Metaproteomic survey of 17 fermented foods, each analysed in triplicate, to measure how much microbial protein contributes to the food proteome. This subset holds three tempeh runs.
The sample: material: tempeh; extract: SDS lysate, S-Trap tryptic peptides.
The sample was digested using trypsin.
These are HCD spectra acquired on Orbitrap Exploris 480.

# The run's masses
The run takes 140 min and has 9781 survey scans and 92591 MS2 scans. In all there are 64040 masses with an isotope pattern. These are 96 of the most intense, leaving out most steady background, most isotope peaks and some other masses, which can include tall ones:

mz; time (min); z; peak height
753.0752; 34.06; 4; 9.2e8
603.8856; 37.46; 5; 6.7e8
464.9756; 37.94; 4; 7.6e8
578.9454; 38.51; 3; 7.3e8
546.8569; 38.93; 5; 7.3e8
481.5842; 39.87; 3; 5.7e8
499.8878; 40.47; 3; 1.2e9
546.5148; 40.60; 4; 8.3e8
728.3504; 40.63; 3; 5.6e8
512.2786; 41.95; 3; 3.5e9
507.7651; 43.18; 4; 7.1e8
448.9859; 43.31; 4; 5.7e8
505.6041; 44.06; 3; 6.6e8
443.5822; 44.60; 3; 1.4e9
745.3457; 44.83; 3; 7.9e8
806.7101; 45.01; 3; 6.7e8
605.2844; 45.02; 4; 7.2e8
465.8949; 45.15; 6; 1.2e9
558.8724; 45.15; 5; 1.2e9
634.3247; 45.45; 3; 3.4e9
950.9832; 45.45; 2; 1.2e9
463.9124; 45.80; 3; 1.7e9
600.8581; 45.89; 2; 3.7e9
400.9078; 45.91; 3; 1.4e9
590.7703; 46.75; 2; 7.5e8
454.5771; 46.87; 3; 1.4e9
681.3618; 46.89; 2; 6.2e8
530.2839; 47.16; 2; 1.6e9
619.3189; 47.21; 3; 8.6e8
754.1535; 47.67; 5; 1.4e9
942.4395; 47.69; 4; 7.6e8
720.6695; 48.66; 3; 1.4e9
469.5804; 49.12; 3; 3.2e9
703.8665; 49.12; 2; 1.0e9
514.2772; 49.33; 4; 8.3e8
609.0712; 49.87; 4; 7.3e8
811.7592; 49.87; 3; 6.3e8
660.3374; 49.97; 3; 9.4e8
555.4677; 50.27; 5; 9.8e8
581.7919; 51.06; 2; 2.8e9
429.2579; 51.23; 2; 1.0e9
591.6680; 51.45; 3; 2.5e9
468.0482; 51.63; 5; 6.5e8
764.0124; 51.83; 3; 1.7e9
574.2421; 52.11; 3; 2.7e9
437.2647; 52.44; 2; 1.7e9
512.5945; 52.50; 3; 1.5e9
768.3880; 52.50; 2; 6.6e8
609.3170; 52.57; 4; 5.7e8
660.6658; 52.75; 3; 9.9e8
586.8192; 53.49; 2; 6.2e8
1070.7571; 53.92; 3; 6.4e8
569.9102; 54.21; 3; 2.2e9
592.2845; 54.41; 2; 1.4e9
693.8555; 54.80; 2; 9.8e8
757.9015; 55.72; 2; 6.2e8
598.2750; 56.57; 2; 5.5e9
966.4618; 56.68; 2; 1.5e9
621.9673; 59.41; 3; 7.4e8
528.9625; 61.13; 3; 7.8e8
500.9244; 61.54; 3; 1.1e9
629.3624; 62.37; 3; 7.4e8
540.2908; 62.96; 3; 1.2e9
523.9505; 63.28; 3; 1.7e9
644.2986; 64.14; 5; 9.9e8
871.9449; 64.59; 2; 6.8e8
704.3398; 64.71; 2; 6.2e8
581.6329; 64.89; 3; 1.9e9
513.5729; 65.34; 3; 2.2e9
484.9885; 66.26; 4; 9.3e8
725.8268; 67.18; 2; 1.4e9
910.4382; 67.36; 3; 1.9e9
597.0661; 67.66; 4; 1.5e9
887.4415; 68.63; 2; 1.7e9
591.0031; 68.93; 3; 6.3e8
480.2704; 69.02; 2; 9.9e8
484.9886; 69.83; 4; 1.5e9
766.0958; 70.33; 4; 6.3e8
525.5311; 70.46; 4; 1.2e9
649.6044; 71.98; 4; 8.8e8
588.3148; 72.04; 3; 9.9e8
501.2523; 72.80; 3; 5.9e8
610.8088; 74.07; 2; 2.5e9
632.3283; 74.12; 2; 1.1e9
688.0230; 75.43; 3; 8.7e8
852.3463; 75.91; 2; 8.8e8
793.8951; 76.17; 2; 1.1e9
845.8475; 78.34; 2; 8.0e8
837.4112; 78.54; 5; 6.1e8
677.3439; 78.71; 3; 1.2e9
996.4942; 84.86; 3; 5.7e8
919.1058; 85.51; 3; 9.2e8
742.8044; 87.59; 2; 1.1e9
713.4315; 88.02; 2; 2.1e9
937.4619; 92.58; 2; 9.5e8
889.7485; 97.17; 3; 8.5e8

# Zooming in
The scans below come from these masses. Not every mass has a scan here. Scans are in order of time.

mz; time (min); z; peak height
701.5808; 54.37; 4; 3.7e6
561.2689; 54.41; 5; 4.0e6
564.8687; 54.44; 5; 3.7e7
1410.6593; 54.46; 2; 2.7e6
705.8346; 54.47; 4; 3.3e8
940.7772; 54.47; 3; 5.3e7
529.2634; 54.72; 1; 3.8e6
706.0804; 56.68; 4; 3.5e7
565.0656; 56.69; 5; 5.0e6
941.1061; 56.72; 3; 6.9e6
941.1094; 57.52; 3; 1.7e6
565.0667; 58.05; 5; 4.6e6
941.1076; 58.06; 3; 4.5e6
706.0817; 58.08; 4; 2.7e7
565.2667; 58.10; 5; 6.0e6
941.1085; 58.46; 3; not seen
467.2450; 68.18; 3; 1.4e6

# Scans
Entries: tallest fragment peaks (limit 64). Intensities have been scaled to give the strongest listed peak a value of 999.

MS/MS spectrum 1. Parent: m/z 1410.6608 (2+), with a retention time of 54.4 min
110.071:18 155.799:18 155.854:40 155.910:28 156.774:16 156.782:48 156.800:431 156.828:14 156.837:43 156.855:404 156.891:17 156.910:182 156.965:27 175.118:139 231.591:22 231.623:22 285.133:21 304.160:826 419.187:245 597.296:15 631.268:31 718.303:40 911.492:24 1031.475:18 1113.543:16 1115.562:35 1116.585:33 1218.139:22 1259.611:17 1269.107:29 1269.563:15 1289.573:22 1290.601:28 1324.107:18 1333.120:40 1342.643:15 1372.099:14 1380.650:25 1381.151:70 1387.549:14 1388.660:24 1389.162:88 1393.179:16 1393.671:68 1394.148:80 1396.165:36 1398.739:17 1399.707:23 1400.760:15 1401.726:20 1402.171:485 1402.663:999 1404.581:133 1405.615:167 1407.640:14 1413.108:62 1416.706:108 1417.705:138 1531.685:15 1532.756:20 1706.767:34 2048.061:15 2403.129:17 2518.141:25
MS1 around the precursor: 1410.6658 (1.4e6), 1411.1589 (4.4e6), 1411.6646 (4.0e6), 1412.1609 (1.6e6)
Marked peaks:
175.118,y1
304.160,y2
419.187,y3
631.268,y5
718.303,y6
1115.562,y9
1416.706,y12
285.133,b2
1289.573,b11
2518.141,y22-H2O
1333.120,y23-H2O++
110.071,imm H
1417.705,y12 isotope
Candidate sequences:
- HFLAQSFNTNEDTAEKLRSPDDER	0.90

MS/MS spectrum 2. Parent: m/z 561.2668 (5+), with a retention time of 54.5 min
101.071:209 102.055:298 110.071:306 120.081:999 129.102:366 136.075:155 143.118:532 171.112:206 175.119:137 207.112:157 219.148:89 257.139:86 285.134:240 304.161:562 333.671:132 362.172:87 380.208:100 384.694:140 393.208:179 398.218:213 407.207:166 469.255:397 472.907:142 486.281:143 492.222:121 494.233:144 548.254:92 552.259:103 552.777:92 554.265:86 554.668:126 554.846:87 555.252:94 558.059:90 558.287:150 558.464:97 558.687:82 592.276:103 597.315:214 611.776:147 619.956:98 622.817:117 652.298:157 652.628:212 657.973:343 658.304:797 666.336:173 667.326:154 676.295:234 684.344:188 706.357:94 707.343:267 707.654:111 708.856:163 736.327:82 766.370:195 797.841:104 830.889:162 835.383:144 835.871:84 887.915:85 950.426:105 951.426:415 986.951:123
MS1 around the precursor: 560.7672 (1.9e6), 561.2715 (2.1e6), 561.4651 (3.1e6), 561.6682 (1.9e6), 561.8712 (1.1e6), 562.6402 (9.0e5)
Marked peaks: no assignments
Candidate sequences: no peptide assigned

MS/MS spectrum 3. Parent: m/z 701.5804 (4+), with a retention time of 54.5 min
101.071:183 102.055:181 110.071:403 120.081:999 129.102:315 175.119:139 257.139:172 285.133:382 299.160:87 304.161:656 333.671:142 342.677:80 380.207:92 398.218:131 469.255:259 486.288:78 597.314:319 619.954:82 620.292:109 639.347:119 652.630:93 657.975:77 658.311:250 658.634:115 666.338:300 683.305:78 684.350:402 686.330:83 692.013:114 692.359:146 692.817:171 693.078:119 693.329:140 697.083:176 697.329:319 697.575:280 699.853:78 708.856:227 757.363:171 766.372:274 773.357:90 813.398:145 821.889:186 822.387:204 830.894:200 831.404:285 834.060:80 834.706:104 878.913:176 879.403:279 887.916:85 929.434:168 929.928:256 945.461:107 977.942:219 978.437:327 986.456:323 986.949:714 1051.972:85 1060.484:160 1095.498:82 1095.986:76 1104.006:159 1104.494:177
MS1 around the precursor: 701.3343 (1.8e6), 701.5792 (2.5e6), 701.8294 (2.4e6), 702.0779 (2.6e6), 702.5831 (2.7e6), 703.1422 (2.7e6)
Against scan 1, the neutral mass is about 17.01 Da lighter. The peaks in common include scan 1's b2, y1 and y2.
Marked peaks:
175.119,y1
304.161,y2
708.856,y12++
766.372,y13++
830.894,y14++
879.403,y15++
929.928,y16++
620.292,y16+++
986.949,y17++
658.311,y17+++
1060.484,y18++
1104.006,y19++
285.133,b2
398.218,b3
469.255,b4
597.314,b5
299.160,b5++
684.350,b6
342.677,b6++
831.404,b7
945.461,b8
757.363,b20+++
834.060,b22+++
699.853,y12-H2O++
821.889,y14-H2O++
822.387,y14-NH3++
977.942,y17-H2O++
978.437,y17-NH3++
1051.972,y18-NH3++
1095.498,y19-NH3++
380.207,b3-H2O
666.338,b6-H2O
333.671,b6-H2O++
813.398,b7-H2O
257.139,a2
697.083,parent-H2O++++
697.329,parent-NH3++++
101.071,imm Q
102.055,imm E
110.071,imm H
120.081,imm F
697.575,parent-NH3++++ isotope
Candidate sequences:
- HFLAQSFNTN(-17.03)EDTAEKLRSPDDER	0.70

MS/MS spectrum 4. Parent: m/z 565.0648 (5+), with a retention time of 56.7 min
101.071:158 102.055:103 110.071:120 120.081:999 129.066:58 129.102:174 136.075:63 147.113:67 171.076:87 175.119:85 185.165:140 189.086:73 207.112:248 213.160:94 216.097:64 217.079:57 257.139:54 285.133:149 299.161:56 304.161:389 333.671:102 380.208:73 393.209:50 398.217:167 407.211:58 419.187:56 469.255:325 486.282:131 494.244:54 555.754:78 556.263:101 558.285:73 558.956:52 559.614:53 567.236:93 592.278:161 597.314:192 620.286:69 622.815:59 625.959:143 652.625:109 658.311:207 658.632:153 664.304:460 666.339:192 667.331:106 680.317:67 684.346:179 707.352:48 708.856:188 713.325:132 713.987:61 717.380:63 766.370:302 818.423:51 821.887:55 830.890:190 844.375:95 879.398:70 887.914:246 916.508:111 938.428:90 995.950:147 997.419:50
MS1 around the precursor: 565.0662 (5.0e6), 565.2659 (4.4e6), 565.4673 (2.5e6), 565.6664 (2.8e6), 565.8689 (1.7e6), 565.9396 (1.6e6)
Relative to scan 1, the neutral mass is about 0.98 Da heavier. Recurring here: scan 1's b2, y1, y2 and y3.
Marked peaks:
175.119,y1
304.161,y2
419.187,y3
494.244,y8++
622.815,y10++
708.856,y12++
766.370,y13++
830.890,y14++
887.914,y15++
592.278,y15+++
938.428,y16++
625.959,y16+++
995.950,y17++
664.304,y17+++
713.325,y18+++
285.133,b2
398.217,b3
469.255,b4
597.314,b5
299.161,b5++
684.346,b6
821.887,y14-H2O++
879.398,y15-NH3++
380.208,b3-H2O
666.339,b6-H2O
333.671,b6-H2O++
257.139,a2
216.097,QS internal
101.071,imm Q
102.055,imm E
110.071,imm H
120.081,imm F
Candidate sequences:
- HFLAQSFN(+0.98)TNEDTAEKLRSPDDER	0.95

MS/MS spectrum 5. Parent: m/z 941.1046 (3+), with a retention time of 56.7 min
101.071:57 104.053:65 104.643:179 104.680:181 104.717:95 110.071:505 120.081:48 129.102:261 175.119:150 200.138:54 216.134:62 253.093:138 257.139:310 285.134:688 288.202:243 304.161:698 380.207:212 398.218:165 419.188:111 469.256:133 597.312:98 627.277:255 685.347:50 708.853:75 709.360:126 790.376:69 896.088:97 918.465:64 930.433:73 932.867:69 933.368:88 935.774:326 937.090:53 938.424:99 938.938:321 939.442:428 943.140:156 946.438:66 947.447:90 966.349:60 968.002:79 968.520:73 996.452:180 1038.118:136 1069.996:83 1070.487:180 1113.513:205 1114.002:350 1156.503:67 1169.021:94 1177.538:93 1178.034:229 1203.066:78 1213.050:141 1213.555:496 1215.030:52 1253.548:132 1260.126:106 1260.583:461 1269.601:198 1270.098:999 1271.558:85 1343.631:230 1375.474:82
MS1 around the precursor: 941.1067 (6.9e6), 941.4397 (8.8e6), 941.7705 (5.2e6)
Marked peaks:
175.119,y1
304.161,y2
419.188,y3
708.853,y12++
285.134,b2
398.218,b3
469.256,b4
597.312,b5
946.438,b8
1260.583,y22-NH3++
380.207,b3-H2O
257.139,a2
101.071,imm Q
110.071,imm H
120.081,imm F
709.360,y12++ isotope
Candidate sequences:
- HFLAQSFN(+0.98)TNEDTAEKLRSPDDER	0.35

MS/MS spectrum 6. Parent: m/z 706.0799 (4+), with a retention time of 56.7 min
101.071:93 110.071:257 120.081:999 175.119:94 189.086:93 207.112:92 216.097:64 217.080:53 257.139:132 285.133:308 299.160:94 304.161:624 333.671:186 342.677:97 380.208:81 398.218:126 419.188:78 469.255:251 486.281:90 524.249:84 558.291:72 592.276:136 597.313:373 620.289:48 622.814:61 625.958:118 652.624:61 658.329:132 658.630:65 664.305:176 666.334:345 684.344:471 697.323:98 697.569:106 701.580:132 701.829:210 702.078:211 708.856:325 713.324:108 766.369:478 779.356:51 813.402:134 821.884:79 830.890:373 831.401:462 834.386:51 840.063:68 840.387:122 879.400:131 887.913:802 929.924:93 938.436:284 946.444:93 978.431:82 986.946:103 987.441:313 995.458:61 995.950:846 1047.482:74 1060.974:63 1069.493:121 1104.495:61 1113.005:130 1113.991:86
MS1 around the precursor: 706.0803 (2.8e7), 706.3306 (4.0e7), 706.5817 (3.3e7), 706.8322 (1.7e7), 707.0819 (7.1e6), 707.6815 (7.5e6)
The same neutral mass as scan 4, at another charge and at about the same time. The peaks in common include that scan's y14++, y15++, y15+++, y16++, y16+++, y17++, y17+++ and y18+++.
Marked peaks:
175.119,y1
304.161,y2
419.188,y3
558.291,y9++
622.814,y10++
658.329,y11++
708.856,y12++
766.369,y13++
830.890,y14++
887.913,y15++
592.276,y15+++
938.436,y16++
625.958,y16+++
995.950,y17++
664.305,y17+++
1069.493,y18++
713.324,y18+++
1113.005,y19++
285.133,b2
398.218,b3
469.255,b4
597.313,b5
299.160,b5++
684.344,b6
342.677,b6++
946.444,b8
1047.482,b9
524.249,b9++
821.884,y14-H2O++
879.400,y15-NH3++
929.924,y16-NH3++
986.946,y17-H2O++
987.441,y17-NH3++
1060.974,y18-NH3++
1104.495,y19-NH3++
380.208,b3-H2O
666.334,b6-H2O
333.671,b6-H2O++
813.402,b7-H2O
257.139,a2
701.580,parent-H2O++++
701.829,parent-NH3++++
189.086,N(+0.98)T-CO internal
216.097,QS internal
217.080,N(+0.98)T internal
101.071,imm Q
110.071,imm H
120.081,imm F
702.078,parent-NH3++++ isotope
Candidate sequences:
- HFLAQSFN(+0.98)TNEDTAEKLRSPDDER	0.99

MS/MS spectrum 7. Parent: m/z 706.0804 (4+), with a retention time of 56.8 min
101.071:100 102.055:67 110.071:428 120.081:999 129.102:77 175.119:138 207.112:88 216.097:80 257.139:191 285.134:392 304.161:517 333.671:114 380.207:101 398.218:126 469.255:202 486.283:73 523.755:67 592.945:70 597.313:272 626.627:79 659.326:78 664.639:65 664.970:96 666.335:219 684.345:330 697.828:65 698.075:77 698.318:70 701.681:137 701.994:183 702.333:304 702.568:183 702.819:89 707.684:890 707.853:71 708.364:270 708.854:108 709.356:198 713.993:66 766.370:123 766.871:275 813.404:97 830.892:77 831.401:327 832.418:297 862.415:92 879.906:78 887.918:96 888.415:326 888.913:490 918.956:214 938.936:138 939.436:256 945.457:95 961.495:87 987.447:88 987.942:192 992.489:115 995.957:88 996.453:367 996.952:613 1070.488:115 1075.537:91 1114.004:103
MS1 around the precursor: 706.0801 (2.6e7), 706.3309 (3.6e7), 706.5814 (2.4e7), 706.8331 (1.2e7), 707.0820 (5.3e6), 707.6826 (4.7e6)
The same precursor as scan 6 and at about the same time. A modification may sit on another residue here, which would move the fragments between the two sites. The peaks in common include that scan's b5, b6, y1, y2, y12++, y13++, y14++ and y17++.
Marked peaks:
175.119,y1
304.161,y2
708.854,y12++
766.370,y13++
830.892,y14++
938.936,y16++
995.957,y17++
285.134,b2
398.218,b3
469.255,b4
597.313,b5
684.345,b6
945.457,b8
523.755,b9++
380.207,b3-H2O
666.335,b6-H2O
333.671,b6-H2O++
813.404,b7-H2O
257.139,a2
216.097,QS internal
101.071,imm Q
102.055,imm E
110.071,imm H
120.081,imm F
939.436,y16++ isotope
Candidate sequences:
- HFLAQSFNTN(+0.98)EDTAEKLRSPDDER	0.90

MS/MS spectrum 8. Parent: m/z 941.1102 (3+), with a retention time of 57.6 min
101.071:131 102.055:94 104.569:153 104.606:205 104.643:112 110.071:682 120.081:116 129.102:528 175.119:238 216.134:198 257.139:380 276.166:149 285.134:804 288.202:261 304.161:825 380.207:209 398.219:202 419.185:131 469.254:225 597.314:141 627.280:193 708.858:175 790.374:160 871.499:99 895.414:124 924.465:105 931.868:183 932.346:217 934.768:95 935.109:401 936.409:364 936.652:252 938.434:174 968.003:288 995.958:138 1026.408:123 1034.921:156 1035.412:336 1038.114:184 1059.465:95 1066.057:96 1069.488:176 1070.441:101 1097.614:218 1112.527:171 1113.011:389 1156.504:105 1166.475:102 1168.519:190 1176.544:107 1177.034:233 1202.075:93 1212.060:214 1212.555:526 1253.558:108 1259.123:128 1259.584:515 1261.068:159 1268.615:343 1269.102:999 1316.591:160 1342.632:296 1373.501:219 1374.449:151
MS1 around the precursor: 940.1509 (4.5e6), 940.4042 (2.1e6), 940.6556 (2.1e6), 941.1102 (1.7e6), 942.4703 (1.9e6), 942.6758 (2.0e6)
Same neutral mass as scan 7, at another charge. A modification may sit on another residue here, which would move the fragments between the two sites. The peaks in common include that scan's b2, b3, b4, b5, y1, y2, y12++ and y17++.
Marked peaks:
175.119,y1
304.161,y2
419.185,y3
708.858,y12++
938.434,y16++
995.958,y17++
1069.488,y18++
1113.011,y19++
1177.034,y20++
1212.555,y21++
1269.102,y22++
1342.632,y23++
285.134,b2
398.219,b3
469.254,b4
597.314,b5
1202.075,b21++
1259.584,b22++
1168.519,y20-NH3++
380.207,b3-H2O
257.139,a2
935.109,parent-H2O+++
101.071,imm Q
102.055,imm E
110.071,imm H
120.081,imm F
Candidate sequences:
- HFLAQSFN(+0.98)TNEDTAEKLRSPDDER	0.85
- HFLAQSFNTN(+0.98)EDTAEKLRSPDDER	0.10
The doubt is over which residue is modified.

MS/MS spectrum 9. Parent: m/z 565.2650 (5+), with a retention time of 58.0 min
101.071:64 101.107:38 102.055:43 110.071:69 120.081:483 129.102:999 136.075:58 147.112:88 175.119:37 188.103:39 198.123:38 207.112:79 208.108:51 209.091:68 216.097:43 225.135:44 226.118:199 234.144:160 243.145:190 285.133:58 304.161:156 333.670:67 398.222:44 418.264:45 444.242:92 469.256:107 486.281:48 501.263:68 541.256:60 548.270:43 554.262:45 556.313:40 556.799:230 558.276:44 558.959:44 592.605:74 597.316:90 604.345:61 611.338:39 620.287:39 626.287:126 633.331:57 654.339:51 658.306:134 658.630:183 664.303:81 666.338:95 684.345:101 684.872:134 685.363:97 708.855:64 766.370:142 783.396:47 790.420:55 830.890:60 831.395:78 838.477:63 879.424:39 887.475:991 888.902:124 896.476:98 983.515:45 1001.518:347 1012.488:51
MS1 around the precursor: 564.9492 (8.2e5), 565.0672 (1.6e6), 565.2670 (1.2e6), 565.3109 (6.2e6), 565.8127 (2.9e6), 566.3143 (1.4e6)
Marked peaks:
175.119,y1
304.161,y2
708.855,y12++
766.370,y13++
830.890,y14++
554.262,y14+++
664.303,y17+++
285.133,b2
398.222,b3
469.256,b4
597.316,b5
684.345,b6
666.338,b6-H2O
333.670,b6-H2O++
101.071,imm Q
101.107,imm K
102.055,imm E
110.071,imm H
120.081,imm F
831.395,y14++ isotope
Candidate sequences:
- HFLAQSFN(+0.98)TNEDTAEKLRSPDDER with an M+1 precursor	0.40
- HFLAQSFNTN(+0.98)EDTAEKLRSPDDER with an M+1 precursor	0.40
- HFLAQSFN(+0.98)TN(+0.98)EDTAEKLRSPDDER	0.10
Either deamidation, or the instrument picked a heavier isotope.

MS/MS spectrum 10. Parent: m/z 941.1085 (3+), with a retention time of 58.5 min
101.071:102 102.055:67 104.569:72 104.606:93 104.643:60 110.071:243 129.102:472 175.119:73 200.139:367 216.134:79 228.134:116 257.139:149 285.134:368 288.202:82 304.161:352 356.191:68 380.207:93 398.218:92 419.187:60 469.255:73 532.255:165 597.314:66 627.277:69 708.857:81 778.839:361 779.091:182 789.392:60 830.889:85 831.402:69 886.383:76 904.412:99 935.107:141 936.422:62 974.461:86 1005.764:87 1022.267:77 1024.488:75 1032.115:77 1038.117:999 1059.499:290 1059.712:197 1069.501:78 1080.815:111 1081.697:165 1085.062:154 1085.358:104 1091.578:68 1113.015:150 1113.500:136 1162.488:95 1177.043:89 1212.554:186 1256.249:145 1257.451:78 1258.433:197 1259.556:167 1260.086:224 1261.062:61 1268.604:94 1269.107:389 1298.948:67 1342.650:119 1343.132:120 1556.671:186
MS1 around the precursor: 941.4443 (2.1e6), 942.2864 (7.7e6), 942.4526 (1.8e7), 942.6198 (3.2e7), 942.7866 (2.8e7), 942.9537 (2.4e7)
The same precursor as scan 8. A modification may sit on another residue here, which would move the fragments between the two sites. Recurring here: that scan's y3, y12++, y18++, y19++, y20++, y21++, y22++ and y23++.
Marked peaks:
175.119,y1
304.161,y2
419.187,y3
708.857,y12++
830.889,y14++
1069.501,y18++
1113.015,y19++
1177.043,y20++
1212.554,y21++
1269.107,y22++
1342.650,y23++
285.134,b2
398.218,b3
469.255,b4
597.314,b5
831.402,b7
974.461,b17++
1259.556,b22++
1260.086,y22-H2O++
380.207,b3-H2O
257.139,a2
935.107,parent-H2O+++
101.071,imm Q
102.055,imm E
110.071,imm H
Candidate sequences:
- HFLAQSFNTN(+0.98)EDTAEKLRSPDDER	0.80
- HFLAQSFN(+0.98)TNEDTAEKLRSPDDER	0.15
The doubt is over which residue is modified.

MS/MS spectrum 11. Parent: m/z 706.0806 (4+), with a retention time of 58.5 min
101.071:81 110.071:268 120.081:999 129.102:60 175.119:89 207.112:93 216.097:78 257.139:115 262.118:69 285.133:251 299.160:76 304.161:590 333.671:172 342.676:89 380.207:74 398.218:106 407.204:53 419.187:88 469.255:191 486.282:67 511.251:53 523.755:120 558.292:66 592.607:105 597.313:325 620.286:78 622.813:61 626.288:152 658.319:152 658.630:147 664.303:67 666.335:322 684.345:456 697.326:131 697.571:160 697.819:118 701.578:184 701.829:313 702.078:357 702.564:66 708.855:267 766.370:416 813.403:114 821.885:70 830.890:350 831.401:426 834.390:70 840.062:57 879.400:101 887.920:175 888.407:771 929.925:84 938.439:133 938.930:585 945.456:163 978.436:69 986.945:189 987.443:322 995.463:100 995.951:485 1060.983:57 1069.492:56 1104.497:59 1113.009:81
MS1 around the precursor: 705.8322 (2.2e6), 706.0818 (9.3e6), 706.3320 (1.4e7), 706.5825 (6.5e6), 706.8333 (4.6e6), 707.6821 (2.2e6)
Same precursor as scan 7, but 2 min later. Shared peaks include that scan's b9++, y1, y2, y12++, y13++, y14++, y16++ and y17++.
Marked peaks:
175.119,y1
304.161,y2
419.187,y3
558.292,y9++
622.813,y10++
708.855,y12++
766.370,y13++
511.251,y13+++
830.890,y14++
888.407,y15++
592.607,y15+++
938.930,y16++
626.288,y16+++
995.951,y17++
664.303,y17+++
1069.492,y18++
1113.009,y19++
285.133,b2
398.218,b3
469.255,b4
597.313,b5
299.160,b5++
684.345,b6
342.676,b6++
945.456,b8
523.755,b9++
821.885,y14-H2O++
879.400,y15-H2O++
929.925,y16-H2O++
986.945,y17-H2O++
987.443,y17-NH3++
380.207,b3-H2O
666.335,b6-H2O
333.671,b6-H2O++
813.403,b7-H2O
407.204,b7-H2O++
257.139,a2
701.578,parent-H2O++++
701.829,parent-NH3++++
216.097,QS internal
262.118,FN internal
101.071,imm Q
110.071,imm H
120.081,imm F
702.078,parent-NH3++++ isotope
Candidate sequences:
- HFLAQSFNTN(+0.98)EDTAEKLRSPDDER	0.98

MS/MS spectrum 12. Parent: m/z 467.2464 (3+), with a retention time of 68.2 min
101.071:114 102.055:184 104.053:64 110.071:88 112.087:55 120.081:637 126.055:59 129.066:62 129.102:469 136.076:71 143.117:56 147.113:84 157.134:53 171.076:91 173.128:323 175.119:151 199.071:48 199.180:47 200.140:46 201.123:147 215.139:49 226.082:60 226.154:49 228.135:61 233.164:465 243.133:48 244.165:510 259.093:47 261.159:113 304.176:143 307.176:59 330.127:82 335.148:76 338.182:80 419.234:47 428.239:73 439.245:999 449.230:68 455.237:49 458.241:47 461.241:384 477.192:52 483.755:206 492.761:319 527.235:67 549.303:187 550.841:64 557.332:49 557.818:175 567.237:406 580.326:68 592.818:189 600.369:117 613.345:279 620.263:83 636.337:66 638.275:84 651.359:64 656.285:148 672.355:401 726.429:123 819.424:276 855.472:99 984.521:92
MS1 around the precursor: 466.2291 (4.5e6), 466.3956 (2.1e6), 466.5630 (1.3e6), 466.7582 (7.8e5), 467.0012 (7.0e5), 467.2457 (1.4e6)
Marked peaks:
175.119,y1
338.182,y2
613.345,y4
307.176,y4++
726.429,y5
855.472,y6
428.239,y6++
984.521,y7
492.761,y7++
549.303,y8++
592.818,y9++
636.337,y10++
419.234,y6-H2O++
483.755,y7-H2O++
199.071,b2-NH3
656.285,b6-H2O
101.071,a1
461.241,parent-H2O+++
102.055,imm E
112.087,imm R-NH3
120.081,imm F
136.076,imm Y
Candidate sequences:
- QSSLEEIFKYR	0.99

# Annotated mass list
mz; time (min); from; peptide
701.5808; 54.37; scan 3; HFLAQSFNTN(-17.03)EDTAEKLRSPDDER (uncertain)
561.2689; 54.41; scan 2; not assigned
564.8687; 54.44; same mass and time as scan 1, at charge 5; HFLAQSFNTNEDTAEKLRSPDDER
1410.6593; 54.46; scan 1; HFLAQSFNTNEDTAEKLRSPDDER
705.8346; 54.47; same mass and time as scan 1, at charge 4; HFLAQSFNTNEDTAEKLRSPDDER
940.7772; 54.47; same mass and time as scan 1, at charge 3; HFLAQSFNTNEDTAEKLRSPDDER
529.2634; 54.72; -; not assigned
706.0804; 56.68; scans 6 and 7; HFLAQSFN(+0.98)TNEDTAEKLRSPDDER
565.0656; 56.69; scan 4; HFLAQSFN(+0.98)TNEDTAEKLRSPDDER
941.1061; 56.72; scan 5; HFLAQSFN(+0.98)TNEDTAEKLRSPDDER (only a guess)
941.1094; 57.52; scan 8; HFLAQSFN(+0.98)TNEDTAEKLRSPDDER (site uncertain)
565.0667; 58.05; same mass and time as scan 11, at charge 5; HFLAQSFNTN(+0.98)EDTAEKLRSPDDER
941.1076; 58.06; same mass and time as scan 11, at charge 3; HFLAQSFNTN(+0.98)EDTAEKLRSPDDER
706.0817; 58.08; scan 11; HFLAQSFNTN(+0.98)EDTAEKLRSPDDER
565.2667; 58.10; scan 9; HFLAQSFN(+0.98)TNEDTAEKLRSPDDER with an M+1 precursor (uncertain)
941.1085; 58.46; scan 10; HFLAQSFNTN(+0.98)EDTAEKLRSPDDER (site uncertain)
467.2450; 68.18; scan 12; QSSLEEIFKYR